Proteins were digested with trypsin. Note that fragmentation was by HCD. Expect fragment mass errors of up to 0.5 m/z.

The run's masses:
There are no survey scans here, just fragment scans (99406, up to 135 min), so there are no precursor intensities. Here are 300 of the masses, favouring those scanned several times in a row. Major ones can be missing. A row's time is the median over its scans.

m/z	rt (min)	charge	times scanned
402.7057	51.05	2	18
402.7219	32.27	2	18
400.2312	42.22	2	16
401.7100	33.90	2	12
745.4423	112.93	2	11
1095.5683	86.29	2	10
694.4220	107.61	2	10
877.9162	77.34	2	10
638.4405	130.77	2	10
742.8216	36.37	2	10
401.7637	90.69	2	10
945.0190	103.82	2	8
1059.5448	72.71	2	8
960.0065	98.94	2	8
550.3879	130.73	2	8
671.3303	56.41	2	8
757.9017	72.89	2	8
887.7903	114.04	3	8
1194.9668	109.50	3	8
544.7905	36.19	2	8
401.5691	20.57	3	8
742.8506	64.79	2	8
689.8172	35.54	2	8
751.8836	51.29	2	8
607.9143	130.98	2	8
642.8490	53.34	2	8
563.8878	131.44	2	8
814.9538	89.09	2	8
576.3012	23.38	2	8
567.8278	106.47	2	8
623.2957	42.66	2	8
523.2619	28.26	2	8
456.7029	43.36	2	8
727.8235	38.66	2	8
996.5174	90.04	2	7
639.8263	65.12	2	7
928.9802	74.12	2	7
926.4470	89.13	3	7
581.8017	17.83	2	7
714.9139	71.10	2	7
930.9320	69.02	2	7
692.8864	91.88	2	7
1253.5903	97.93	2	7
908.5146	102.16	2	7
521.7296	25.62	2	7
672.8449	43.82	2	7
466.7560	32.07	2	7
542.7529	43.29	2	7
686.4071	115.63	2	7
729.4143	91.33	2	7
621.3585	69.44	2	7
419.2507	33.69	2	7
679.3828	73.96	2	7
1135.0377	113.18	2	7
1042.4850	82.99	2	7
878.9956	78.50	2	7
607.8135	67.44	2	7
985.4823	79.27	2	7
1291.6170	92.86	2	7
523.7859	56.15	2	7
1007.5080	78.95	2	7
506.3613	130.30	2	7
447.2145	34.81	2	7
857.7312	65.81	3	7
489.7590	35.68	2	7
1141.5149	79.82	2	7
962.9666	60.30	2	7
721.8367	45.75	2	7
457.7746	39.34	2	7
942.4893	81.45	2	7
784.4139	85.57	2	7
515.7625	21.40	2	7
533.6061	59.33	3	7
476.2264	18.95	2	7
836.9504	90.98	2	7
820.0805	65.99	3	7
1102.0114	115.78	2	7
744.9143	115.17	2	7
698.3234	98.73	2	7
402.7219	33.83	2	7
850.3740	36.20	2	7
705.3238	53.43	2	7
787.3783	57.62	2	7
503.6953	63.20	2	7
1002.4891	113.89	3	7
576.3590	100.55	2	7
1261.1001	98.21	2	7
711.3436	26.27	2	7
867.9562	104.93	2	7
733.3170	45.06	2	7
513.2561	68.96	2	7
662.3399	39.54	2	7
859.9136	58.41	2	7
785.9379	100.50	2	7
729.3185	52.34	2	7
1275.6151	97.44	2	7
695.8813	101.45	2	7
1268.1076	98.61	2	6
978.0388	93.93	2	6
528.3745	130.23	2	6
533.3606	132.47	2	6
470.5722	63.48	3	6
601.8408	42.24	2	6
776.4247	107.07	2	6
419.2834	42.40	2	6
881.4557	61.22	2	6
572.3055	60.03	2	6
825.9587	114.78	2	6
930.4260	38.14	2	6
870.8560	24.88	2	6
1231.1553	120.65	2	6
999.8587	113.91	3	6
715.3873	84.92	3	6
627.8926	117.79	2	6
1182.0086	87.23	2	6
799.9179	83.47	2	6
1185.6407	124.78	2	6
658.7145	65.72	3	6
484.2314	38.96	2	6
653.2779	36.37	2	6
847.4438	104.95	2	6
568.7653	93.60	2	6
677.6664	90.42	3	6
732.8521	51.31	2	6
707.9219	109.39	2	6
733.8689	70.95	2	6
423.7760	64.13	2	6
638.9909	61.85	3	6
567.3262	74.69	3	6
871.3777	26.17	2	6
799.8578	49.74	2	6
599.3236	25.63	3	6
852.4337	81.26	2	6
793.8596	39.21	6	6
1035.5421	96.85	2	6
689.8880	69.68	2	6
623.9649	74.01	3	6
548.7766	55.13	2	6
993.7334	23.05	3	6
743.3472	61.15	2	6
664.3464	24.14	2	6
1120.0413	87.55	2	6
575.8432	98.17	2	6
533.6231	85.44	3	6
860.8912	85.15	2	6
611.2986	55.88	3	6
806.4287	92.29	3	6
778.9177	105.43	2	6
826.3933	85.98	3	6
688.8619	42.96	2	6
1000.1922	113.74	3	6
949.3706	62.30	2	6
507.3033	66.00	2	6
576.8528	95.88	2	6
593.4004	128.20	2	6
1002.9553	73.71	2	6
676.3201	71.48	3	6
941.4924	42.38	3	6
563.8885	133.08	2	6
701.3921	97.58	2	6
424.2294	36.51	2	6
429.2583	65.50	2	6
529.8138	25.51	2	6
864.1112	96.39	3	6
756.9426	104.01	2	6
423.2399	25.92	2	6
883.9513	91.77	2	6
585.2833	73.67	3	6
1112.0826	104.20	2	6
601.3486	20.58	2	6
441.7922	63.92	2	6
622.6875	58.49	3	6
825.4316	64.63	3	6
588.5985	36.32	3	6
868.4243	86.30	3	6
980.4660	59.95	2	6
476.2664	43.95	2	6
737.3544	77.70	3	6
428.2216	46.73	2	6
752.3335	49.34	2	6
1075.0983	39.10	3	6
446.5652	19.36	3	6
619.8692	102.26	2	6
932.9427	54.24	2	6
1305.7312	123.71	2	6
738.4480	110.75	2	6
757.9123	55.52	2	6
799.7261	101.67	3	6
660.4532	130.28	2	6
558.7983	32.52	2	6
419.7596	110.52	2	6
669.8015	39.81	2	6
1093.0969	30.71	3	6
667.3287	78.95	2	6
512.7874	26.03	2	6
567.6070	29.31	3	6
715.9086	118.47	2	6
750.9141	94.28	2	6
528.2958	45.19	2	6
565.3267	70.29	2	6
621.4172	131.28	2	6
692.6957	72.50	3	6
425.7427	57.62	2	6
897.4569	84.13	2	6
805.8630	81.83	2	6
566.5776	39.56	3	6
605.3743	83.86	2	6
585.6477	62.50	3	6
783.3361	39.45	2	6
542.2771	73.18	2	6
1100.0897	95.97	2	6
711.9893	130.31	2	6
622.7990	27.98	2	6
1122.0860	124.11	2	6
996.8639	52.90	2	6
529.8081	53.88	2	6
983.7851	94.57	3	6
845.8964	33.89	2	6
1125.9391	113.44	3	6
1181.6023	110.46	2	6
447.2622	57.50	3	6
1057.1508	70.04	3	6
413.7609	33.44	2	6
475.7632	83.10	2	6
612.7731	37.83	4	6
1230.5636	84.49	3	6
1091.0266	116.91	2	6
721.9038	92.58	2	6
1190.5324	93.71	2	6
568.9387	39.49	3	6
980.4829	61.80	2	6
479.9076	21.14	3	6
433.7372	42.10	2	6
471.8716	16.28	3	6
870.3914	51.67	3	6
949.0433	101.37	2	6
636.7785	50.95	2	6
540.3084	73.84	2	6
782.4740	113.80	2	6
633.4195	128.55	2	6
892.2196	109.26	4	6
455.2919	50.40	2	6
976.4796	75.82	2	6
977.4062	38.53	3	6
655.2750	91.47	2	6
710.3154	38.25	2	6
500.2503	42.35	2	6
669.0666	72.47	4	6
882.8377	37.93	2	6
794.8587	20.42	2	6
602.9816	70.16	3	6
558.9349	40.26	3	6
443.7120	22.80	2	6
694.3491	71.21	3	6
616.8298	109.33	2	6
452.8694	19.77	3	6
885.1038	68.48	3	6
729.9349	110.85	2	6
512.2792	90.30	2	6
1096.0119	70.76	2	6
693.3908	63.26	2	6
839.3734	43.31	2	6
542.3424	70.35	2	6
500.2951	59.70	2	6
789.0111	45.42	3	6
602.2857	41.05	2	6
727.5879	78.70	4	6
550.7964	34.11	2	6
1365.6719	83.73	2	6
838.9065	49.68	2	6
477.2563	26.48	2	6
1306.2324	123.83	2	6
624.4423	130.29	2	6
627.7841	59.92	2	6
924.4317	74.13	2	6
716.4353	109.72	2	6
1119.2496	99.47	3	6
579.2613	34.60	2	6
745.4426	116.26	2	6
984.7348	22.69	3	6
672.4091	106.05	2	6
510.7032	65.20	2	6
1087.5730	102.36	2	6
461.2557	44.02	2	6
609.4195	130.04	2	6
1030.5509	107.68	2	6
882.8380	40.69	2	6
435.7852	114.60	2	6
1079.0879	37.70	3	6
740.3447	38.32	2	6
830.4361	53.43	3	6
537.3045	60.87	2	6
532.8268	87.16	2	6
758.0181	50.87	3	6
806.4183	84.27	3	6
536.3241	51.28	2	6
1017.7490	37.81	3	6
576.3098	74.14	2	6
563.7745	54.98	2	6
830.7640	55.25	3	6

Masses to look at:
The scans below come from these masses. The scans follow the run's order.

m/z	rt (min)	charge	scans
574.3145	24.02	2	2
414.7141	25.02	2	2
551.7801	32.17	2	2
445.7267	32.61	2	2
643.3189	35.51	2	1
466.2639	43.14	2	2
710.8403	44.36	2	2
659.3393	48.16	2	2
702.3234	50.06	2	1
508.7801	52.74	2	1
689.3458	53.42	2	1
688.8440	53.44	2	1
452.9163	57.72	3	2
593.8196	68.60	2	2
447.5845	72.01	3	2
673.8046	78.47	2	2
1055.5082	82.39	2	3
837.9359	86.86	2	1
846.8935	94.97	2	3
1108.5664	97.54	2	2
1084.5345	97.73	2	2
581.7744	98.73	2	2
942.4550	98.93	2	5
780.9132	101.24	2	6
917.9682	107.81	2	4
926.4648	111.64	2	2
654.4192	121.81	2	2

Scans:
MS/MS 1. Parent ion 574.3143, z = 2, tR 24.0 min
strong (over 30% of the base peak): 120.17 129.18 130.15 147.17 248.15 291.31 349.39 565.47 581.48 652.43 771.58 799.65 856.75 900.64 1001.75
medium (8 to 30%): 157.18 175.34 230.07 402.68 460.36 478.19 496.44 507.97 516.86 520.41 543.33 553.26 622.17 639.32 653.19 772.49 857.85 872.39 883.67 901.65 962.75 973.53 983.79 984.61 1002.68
Fragment ions:
- 147.17: y1
- 248.15: y2
- 349.39: y3
- 496.44: y4
- 581.48: b6
- 291.31: b6++
- 652.43: b7
- 799.65: b8
- 900.64: b9
- 1001.75: b10
- 883.67: b9-NH3
- 983.79: b10-H2O
- 129.18: a1
- 565.47: prec-H2O++
- 120.17: immonium F
- 901.65: b9 13C
- 1002.68: b10 13C
Top hit: RGPAQAAFTTK (0.99)

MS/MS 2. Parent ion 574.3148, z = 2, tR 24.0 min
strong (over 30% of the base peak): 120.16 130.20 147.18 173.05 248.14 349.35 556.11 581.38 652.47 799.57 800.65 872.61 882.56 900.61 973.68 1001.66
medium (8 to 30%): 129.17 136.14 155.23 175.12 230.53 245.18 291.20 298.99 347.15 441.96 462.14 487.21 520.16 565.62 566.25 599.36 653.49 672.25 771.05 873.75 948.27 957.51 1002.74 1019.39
The same precursor as scan 1 and at about the same time. Recurring here: that scan's b6, b7, b8, b9, b10, y1, y2 and y3.
Fragment ions:
- 147.18: y1
- 248.14: y2
- 349.35: y3
- 581.38: b6
- 652.47: b7
- 799.57: b8
- 900.61: b9
- 1001.66: b10
- 130.20: y1-NH3
- 882.56: b9-H2O
- 129.17: y1-H2O or a1
- 565.62: prec-H2O++
- 120.16: immonium F
- 653.49: b7 13C
- 1002.74: b10 13C
Top hit: RGPAQAAFTTK (0.99)

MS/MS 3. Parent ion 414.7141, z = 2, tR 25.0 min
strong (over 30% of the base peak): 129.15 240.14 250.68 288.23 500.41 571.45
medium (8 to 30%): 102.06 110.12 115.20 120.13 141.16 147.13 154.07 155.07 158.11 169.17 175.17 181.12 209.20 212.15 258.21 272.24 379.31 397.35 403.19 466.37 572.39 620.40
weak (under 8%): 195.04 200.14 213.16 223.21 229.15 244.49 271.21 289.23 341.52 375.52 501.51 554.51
Fragment ions:
- 175.17: y1
- 288.23: y2
- 403.19: y3
- 500.41: y4
- 250.68: y4++
- 571.45: y5
- 258.21: b2
- 271.21: y2-NH3
- 554.51: y5-NH3
- 240.14: b2-H2O
- 102.06: a1
- 501.51: y4 13C
- 572.39: y5 13C
Top hit: EQAPDLR (0.90)

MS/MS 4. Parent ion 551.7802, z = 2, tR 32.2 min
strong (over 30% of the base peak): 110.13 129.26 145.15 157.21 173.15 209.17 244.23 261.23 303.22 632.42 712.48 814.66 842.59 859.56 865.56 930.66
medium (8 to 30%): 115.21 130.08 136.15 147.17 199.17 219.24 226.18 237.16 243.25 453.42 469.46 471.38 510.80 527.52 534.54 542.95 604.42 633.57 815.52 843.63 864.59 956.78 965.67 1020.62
Fragment ions:
- 147.17: y1
- 712.48: y6
- 859.56: y7
- 930.66: y8
- 173.15: b2
- 244.23: b3
- 129.26: y1-H2O
- 243.25: y2-NH3
- 226.18: b3-H2O
- 145.15: a2
- 542.95: prec-H2O++
- 110.13: immonium H
Top hit: TAAFADEHLK (0.99)

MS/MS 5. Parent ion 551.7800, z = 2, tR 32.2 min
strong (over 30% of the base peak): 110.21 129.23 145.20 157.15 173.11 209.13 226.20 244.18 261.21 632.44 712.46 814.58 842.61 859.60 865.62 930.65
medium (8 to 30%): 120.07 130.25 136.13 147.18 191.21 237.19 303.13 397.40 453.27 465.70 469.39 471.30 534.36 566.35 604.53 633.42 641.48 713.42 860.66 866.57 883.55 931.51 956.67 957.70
Same precursor as scan 4 and at about the same time. Shared peaks include scan 4's b2, b3, y1, y6, y7 and y8.
Fragment ions:
- 147.18: y1
- 397.40: y3
- 641.48: y5
- 712.46: y6
- 859.60: y7
- 930.65: y8
- 173.11: b2
- 244.18: b3
- 956.67: b9
- 129.23: y1-H2O
- 226.20: b3-H2O
- 145.20: a2
- 110.21: immonium H
- 120.07: immonium F
- 713.42: y6 13C
- 860.66: y7 13C
- 931.51: y8 13C
- 957.70: b9 13C
Top hit: TAAFADEHLK (0.99)

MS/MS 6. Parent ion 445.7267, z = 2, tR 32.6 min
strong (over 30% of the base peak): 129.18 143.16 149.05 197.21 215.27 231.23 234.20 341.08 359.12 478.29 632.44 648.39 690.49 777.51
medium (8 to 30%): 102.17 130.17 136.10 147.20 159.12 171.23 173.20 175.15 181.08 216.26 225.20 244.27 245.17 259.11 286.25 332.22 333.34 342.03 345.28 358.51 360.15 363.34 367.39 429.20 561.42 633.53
Fragment ions:
- 147.20: y1
- 234.20: y2
- 363.34: y3
- 478.29: y4
- 648.39: y6
- 129.18: y1-H2O
- 345.28: y3-H2O
- 225.20: b2-H2O
- 102.17: a1
- 215.27: a2
Top hit: ELGIDESK (0.99)

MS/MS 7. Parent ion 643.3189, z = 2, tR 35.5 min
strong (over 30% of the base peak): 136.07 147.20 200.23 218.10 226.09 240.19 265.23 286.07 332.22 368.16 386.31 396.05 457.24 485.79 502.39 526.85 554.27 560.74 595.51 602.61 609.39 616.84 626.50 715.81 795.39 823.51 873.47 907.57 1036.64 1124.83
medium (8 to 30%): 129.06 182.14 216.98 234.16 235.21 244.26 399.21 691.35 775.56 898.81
Fragment ions: no ion series assigned
Top hit: none found

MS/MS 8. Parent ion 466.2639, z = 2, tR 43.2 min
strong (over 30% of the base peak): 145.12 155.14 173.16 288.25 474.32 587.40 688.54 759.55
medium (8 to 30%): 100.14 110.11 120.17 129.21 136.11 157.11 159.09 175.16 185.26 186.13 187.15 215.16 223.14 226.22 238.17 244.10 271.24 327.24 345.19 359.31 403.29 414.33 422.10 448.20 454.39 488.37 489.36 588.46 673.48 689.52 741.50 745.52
Fragment ions:
- 175.16: y1
- 288.25: y2
- 403.29: y3
- 474.32: y4
- 587.40: y5
- 688.54: y6
- 759.55: y7
- 173.16: b2
- 244.10: b3
- 345.19: b4
- 157.11: y1-H2O
- 271.24: y2-NH3
- 741.50: y7-H2O
- 155.14: b2-H2O
- 226.22: b3-H2O
- 327.24: b4-H2O
- 145.12: a2
- 588.46: y5 13C
- 689.52: y6 13C
Top hit: ATATLADIR (0.99)

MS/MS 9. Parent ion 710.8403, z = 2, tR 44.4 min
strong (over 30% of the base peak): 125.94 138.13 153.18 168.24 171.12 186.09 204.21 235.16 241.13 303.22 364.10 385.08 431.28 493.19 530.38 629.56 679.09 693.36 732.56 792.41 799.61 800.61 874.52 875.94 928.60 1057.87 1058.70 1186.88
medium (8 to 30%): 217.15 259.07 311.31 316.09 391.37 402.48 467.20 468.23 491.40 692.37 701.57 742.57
Fragment ions:
- 303.22: y3
- 431.28: y4
- 530.38: y5
- 629.56: y6
- 742.57: y7
- 799.61: y8
- 928.60: y9
- 235.16: b2
- 364.10: b3
- 493.19: b4
- 792.41: b7
- 217.15: b2-H2O
- 701.57: prec-H2O++
Top hit: M[Oxidation]SEEEGIVVQAGR (0.99)

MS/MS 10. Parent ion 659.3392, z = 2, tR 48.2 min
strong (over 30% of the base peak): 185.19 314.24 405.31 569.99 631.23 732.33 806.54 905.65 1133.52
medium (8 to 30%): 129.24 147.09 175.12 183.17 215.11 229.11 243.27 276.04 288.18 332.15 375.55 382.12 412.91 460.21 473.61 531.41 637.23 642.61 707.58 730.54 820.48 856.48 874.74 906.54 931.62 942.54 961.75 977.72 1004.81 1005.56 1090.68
Fragment ions:
- 147.09: y1
- 276.04: y2
- 806.54: y7
- 905.65: y8
- 1133.52: y10
- 185.19: b2
- 314.24: b3
- 129.24: y1-H2O
- 906.54: y8 13C
Top hit: IAEVVAC[Carbamidomethyl]EAVEK (0.99)

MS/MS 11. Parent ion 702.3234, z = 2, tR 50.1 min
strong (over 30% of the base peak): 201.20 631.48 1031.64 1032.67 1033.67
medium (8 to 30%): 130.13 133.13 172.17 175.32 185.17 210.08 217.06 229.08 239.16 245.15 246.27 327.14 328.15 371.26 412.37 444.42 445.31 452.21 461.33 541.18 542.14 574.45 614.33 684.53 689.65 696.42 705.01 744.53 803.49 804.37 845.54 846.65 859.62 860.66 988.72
Fragment ions:
- 175.32: y1
- 246.27: y2
- 461.33: y4
- 574.45: y5
- 631.48: y6
- 744.53: y7
- 859.62: y8
- 988.72: y9
- 245.15: b2
- 444.42: y4-NH3
Top hit: DENGEDLGLTNAR (0.99)

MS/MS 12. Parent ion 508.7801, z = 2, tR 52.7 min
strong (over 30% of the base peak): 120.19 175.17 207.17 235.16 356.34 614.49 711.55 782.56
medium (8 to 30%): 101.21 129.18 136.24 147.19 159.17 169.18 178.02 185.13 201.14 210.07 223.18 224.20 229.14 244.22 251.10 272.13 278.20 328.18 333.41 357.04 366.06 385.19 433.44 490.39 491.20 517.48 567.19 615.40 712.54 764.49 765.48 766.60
Fragment ions:
- 175.17: y1
- 517.48: y4
- 614.49: y5
- 711.55: y6
- 356.34: y6++
- 782.56: y7
- 235.16: b2
- 764.49: y7-H2O
- 765.48: y7-NH3
- 385.19: b4-H2O
- 207.17: a2
- 278.20: a3
- 120.19: immonium F
- 615.40: y5 13C
- 712.54: y6 13C
Top hit: SFAPPTLQR (0.99)

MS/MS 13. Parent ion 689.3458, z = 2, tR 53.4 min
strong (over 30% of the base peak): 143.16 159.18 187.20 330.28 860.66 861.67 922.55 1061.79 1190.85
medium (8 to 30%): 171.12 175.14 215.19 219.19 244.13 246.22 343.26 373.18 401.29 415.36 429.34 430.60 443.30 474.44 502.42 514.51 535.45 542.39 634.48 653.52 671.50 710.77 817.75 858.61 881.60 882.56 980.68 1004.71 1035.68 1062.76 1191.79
Fragment ions:
- 175.14: y1
- 246.22: y2
- 535.45: y5
- 634.48: y6
- 860.66: y8
- 474.44: y9++
- 1004.71: y10
- 1061.79: y11
- 1190.85: y12
- 187.20: b2
- 373.18: b4
- 159.18: a2
- 861.67: y8 13C
- 1062.76: y11 13C
- 1191.79: y12 13C
Top hit: SVEGGSPEVFAAAR at M+1 (0.99)

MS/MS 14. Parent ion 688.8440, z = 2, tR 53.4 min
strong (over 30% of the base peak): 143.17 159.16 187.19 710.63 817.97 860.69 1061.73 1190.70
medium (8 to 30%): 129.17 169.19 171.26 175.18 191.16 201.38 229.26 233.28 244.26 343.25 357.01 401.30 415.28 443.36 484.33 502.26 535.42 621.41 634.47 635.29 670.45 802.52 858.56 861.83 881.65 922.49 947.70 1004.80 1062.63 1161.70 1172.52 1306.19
Fragment ions:
- 175.18: y1
- 535.42: y5
- 634.47: y6
- 860.69: y8
- 947.70: y9
- 1004.80: y10
- 1061.73: y11
- 1190.70: y12
- 187.19: b2
- 229.26: y2-NH3
- 169.19: b2-H2O
- 159.16: a2
- 861.83: y8 13C
- 1062.63: y11 13C
Top hit: SVEGGSPEVFAAAR (0.99)

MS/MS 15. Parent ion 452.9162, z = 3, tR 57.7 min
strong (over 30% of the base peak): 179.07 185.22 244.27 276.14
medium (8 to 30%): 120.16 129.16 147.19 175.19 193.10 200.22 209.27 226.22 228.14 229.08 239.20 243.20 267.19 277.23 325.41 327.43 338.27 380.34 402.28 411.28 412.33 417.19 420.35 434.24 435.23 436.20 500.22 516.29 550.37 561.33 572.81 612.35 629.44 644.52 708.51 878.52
Fragment ions:
- 147.19: y1
- 244.27: y2
- 179.07: y3++
- 561.33: y5
- 708.51: y6
- 878.52: y8
- 572.81: y10++
- 629.44: y11++
- 550.37: b5
- 276.14: b5++
- 325.41: b6++
- 129.16: y1-H2O
- 226.22: y2-H2O
- 185.22: a2
- 120.16: immonium F
Top hit: VIEHAVFGM[Oxidation]LPK (0.99)

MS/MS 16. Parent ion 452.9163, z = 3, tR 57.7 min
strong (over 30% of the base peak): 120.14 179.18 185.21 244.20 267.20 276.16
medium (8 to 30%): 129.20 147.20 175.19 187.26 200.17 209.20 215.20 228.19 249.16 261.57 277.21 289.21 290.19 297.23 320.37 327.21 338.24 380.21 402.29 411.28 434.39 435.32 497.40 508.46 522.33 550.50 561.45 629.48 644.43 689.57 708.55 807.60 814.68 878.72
Same precursor as scan 15 and at about the same time. The peaks in common include scan 15's b5, y1, y2, y3++, y5, y6, y8 and y11++.
Fragment ions:
- 147.20: y1
- 244.20: y2
- 179.18: y3++
- 561.45: y5
- 708.55: y6
- 807.60: y7
- 878.72: y8
- 508.46: y9++
- 629.48: y11++
- 550.50: b5
- 129.20: y1-H2O
- 185.21: a2
- 120.14: immonium F
Top hit: VIEHAVFGM[Oxidation]LPK (0.99)

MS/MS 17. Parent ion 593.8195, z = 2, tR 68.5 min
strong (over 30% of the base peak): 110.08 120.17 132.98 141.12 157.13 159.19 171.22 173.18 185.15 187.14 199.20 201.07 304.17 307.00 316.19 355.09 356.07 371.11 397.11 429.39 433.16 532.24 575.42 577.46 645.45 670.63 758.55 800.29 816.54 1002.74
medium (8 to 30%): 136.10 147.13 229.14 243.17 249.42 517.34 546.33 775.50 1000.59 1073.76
Fragment ions:
- 304.17: y2
- 433.16: y3
- 532.24: y4
- 645.45: y5
- 758.55: y6
- 1000.59: y8
- 187.14: b2
- 316.19: b3
- 429.39: b4
- 157.13: y1-H2O
- 159.19: a2
Top hit: GEELLLVEER (0.99)

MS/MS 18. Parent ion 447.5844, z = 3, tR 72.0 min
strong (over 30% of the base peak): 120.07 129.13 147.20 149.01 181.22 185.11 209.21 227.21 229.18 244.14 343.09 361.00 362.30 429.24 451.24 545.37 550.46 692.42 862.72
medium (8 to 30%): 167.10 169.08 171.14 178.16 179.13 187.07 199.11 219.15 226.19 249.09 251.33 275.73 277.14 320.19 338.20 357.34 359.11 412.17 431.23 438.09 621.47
Compared with scan 15, the neutral mass is about 16.00 Da lighter. Recurring here: scan 15's b5, b5++, y1, y2 and y3++. Shifted by that mass, divided by the ion's charge: scan 15's y5 to 545.37, y6 to 692.42, y11++ to 621.47.
Fragment ions:
- 147.20: y1
- 244.14: y2
- 357.34: y3
- 179.13: y3++
- 545.37: y5
- 692.42: y6
- 621.47: y11++
- 550.46: b5
- 275.73: b5++
- 129.13: y1-H2O
- 226.19: y2-H2O
- 120.07: immonium F
Top hit: VIEHAVFGMLPK (0.99)

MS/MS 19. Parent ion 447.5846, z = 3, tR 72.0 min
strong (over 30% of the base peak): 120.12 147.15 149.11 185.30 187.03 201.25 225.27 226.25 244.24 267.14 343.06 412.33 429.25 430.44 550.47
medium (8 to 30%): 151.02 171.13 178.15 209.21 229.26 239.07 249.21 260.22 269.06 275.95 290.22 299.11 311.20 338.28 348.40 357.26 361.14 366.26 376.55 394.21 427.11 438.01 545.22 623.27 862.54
The same precursor as scan 18 and at about the same time. Recurring here: that scan's b5, b5++, y1, y2, y3 and y5.
Fragment ions:
- 147.15: y1
- 244.24: y2
- 357.26: y3
- 545.22: y5
- 862.54: y8
- 550.47: b5
- 275.95: b5++
- 427.11: b8++
- 226.25: y2-H2O
- 185.30: a2
- 120.12: immonium F
Top hit: VIEHAVFGMLPK (0.99)

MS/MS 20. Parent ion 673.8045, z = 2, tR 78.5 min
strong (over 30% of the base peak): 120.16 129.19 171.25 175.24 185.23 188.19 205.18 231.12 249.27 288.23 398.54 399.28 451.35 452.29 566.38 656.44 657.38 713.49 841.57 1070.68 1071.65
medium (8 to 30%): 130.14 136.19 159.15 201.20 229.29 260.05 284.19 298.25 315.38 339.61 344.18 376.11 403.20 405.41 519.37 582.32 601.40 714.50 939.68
Fragment ions:
- 175.24: y1
- 288.23: y2
- 451.35: y3
- 566.38: y4
- 713.49: y5
- 841.57: y6
- 1070.68: y8
- 249.27: a2
- 120.16: immonium F
- 136.19: immonium Y
- 714.50: y5 13C
- 1071.65: y8 13C
Top hit: EFDNQFDYLR (0.99)

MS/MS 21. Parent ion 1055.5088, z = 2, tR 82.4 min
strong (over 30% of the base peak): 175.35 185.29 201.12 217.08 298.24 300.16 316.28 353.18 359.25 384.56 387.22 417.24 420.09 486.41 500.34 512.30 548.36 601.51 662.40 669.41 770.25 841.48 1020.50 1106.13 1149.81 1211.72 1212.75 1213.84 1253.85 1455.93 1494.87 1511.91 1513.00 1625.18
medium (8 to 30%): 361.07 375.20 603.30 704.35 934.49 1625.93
Fragment ions:
- 548.36: y5
- 662.40: y6
- 1211.72: y11
- 1511.91: y14
- 316.28: b3
- 486.41: b5
- 298.24: b3-H2O
- 1513.00: y14 13C
Top hit: VSEVALGGWETYGVNQDASK (0.90)

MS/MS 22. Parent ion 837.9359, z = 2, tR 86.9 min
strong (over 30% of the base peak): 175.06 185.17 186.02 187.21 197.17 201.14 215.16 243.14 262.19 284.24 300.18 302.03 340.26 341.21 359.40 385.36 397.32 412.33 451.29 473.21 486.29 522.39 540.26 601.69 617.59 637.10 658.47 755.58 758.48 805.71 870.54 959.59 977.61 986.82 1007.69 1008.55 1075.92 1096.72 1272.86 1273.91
Fragment ions: no ion series assigned
Top hit: no confident match

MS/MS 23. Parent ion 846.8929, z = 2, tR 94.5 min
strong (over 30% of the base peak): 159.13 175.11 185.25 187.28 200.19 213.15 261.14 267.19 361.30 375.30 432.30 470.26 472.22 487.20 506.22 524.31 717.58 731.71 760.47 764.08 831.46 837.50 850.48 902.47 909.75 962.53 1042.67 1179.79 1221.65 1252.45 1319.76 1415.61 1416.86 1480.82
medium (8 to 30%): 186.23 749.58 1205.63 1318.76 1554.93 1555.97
Fragment ions: no ion series assigned
Top hit: unidentified

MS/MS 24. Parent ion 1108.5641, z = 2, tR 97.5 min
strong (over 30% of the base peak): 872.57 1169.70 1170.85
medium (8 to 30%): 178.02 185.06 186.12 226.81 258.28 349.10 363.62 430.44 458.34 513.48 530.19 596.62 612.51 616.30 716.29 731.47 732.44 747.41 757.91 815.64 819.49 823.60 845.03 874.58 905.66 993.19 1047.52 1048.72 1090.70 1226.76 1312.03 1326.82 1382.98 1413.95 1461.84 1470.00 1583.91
Fragment ions:
- 872.57: y8
- 1169.70: y11
- 747.41: b7
- 1047.52: b10
- 616.30: b6-H2O
- 258.28: a3
Top hit: DLGYGQLDNAPSLPGSELTIR (0.60); alternatively something else (0.40)

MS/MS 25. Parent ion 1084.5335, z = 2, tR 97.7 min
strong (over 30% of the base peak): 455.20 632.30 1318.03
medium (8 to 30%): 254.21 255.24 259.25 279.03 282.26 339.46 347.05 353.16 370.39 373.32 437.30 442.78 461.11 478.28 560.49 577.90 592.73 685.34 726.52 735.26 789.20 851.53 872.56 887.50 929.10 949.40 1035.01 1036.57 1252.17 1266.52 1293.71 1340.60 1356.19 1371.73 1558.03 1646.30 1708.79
Fragment ions:
- 347.05: y3
- 461.11: y4
- 560.49: y5
- 1036.57: y9
- 1318.03: y12
- 851.53: b9
- 1558.03: y15-NH3
- 735.26: b8-NH3
Top hit: YGNTSAGTVPLALYEAVNDGR (0.90)

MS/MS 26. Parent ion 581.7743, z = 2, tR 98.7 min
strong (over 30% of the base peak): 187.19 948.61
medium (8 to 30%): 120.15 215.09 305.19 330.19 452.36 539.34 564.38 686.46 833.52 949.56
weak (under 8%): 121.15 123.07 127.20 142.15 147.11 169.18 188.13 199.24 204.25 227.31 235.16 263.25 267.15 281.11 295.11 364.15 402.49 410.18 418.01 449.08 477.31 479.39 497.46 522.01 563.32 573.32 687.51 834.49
Fragment ions:
- 147.11: y1
- 204.25: y2
- 305.19: y3
- 452.36: y4
- 539.34: y5
- 686.46: y6
- 833.52: y7
- 948.61: y8
- 215.09: b2
- 330.19: b3
- 477.31: b4
- 187.19: a2
- 120.15: immonium F
- 687.51: y6 13C
- 834.49: y7 13C
- 949.56: y8 13C
Top hit: DVDFFSFTGK (0.99)

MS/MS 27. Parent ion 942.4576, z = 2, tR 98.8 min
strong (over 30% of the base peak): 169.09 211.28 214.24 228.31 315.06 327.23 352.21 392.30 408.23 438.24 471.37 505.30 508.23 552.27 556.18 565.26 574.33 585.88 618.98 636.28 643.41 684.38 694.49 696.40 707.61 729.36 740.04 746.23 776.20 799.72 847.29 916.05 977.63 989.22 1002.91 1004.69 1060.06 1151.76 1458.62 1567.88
Fragment ions:
- 505.30: y5
- 1004.69: y10
- 1151.76: y11
- 438.24: b4-H2O
- 552.27: b5-NH3
Top hit: ENPDLYFGLVDDVSTAK at M+1 (0.60); alternatively LNVVDC[Carbamidomethyl]GDLVYAFGDAR (0.20); alternatively something else (0.20)
Different peptides fit this precursor.

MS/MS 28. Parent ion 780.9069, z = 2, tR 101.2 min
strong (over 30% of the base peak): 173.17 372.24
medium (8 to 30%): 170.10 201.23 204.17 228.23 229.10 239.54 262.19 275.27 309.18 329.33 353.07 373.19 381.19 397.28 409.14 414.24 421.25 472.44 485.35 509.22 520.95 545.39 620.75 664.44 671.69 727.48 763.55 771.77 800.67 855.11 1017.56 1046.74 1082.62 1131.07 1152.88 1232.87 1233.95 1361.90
Fragment ions:
- 204.17: y2
- 275.27: y3
- 372.24: y4
- 485.35: y5
- 671.69: y6
- 800.67: y7
- 1046.74: y9
- 1232.87: y11
- 201.23: b2
- 329.33: b3
- 173.17: a2
- 373.19: y4 13C
- 1233.95: y11 13C
Top hit: TVQADVFEWLPAGK (0.99)

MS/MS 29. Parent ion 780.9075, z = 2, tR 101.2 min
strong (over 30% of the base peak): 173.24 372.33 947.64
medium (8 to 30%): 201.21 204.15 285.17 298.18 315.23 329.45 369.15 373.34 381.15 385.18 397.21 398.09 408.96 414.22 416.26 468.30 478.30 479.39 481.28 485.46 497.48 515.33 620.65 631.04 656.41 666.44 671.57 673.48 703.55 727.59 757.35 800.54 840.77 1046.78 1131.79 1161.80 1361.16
Same precursor as scan 28 and at about the same time. The peaks in common include that scan's b2, b3, y2, y4, y5, y6, y7 and y9.
Fragment ions:
- 204.15: y2
- 372.33: y4
- 485.46: y5
- 671.57: y6
- 800.54: y7
- 947.64: y8
- 1046.78: y9
- 1161.80: y10
- 201.21: b2
- 329.45: b3
- 515.33: b5
- 497.48: b5-H2O
- 173.24: a2
- 373.34: y4 13C
Top hit: TVQADVFEWLPAGK (0.99)

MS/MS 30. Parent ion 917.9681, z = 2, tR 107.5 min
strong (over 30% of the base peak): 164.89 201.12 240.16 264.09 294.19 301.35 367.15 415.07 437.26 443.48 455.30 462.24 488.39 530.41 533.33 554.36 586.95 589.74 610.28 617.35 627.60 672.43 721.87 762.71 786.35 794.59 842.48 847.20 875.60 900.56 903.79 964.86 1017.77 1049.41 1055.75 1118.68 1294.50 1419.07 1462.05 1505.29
Fragment ions:
- 762.71: y7
- 875.60: y8
- 1017.77: y10
- 1118.68: y11
- 462.24: b5 or y4
- 533.33: b6 or y5
Top hit: AGFDAAAITAALNDASLSR (0.90)

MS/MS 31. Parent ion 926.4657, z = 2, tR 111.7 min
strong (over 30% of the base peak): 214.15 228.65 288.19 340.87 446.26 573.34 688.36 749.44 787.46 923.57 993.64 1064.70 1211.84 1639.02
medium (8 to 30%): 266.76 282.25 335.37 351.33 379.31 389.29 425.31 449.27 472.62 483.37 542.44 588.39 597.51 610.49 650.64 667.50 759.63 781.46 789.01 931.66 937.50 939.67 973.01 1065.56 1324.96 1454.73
Fragment ions:
- 288.19: y2
- 573.34: y5
- 688.36: y6
- 759.63: y7
- 993.64: y9
- 1064.70: y10
- 1211.84: y11
- 1324.96: y12
- 1639.02: y15
- 214.15: b2
- 597.51: y11-H2O++
- 1065.56: y10 13C
Top hit: NVADQLFAAYAN[Deamidated]GLDLR (0.99)

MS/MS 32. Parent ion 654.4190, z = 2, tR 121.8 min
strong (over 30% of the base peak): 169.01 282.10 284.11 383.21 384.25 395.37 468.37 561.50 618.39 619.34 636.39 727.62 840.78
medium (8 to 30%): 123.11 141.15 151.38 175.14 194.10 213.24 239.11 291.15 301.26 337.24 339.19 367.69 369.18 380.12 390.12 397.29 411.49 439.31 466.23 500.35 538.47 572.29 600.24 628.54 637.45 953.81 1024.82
Fragment ions:
- 628.54: y6
- 727.62: y7
- 840.78: y8
- 953.81: y9
- 1024.82: y10
- 561.50: y11++
- 619.34: y12++
- 284.11: b3
- 468.37: b5
- 337.24: b4-H2O
Top hit: ADPALLVLALIAK (0.99)

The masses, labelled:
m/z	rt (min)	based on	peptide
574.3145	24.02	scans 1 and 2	RGPAQAAFTTK
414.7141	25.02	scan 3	EQAPDLR
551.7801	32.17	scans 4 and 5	TAAFADEHLK
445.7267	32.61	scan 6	ELGIDESK
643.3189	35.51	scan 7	unknown
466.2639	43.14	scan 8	ATATLADIR
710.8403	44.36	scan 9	M[Oxidation]SEEEGIVVQAGR
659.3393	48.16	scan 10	IAEVVAC[Carbamidomethyl]EAVEK
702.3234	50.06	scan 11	DENGEDLGLTNAR
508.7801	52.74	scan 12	SFAPPTLQR
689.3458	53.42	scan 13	SVEGGSPEVFAAAR at M+1
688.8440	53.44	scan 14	SVEGGSPEVFAAAR
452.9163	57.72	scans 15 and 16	VIEHAVFGM[Oxidation]LPK
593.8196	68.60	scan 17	GEELLLVEER
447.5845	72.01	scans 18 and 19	VIEHAVFGMLPK
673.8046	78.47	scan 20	EFDNQFDYLR
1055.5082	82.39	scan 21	VSEVALGGWETYGVNQDASK
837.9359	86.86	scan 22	unknown
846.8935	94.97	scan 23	unknown
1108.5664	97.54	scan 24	DLGYGQLDNAPSLPGSELTIR (uncertain)
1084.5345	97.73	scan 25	YGNTSAGTVPLALYEAVNDGR
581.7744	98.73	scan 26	DVDFFSFTGK
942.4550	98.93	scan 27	ENPDLYFGLVDDVSTAK at M+1 (uncertain)
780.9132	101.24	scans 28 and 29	TVQADVFEWLPAGK
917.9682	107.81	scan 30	AGFDAAAITAALNDASLSR
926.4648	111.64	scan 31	NVADQLFAAYAN[Deamidated]GLDLR
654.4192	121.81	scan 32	ADPALLVLALIAK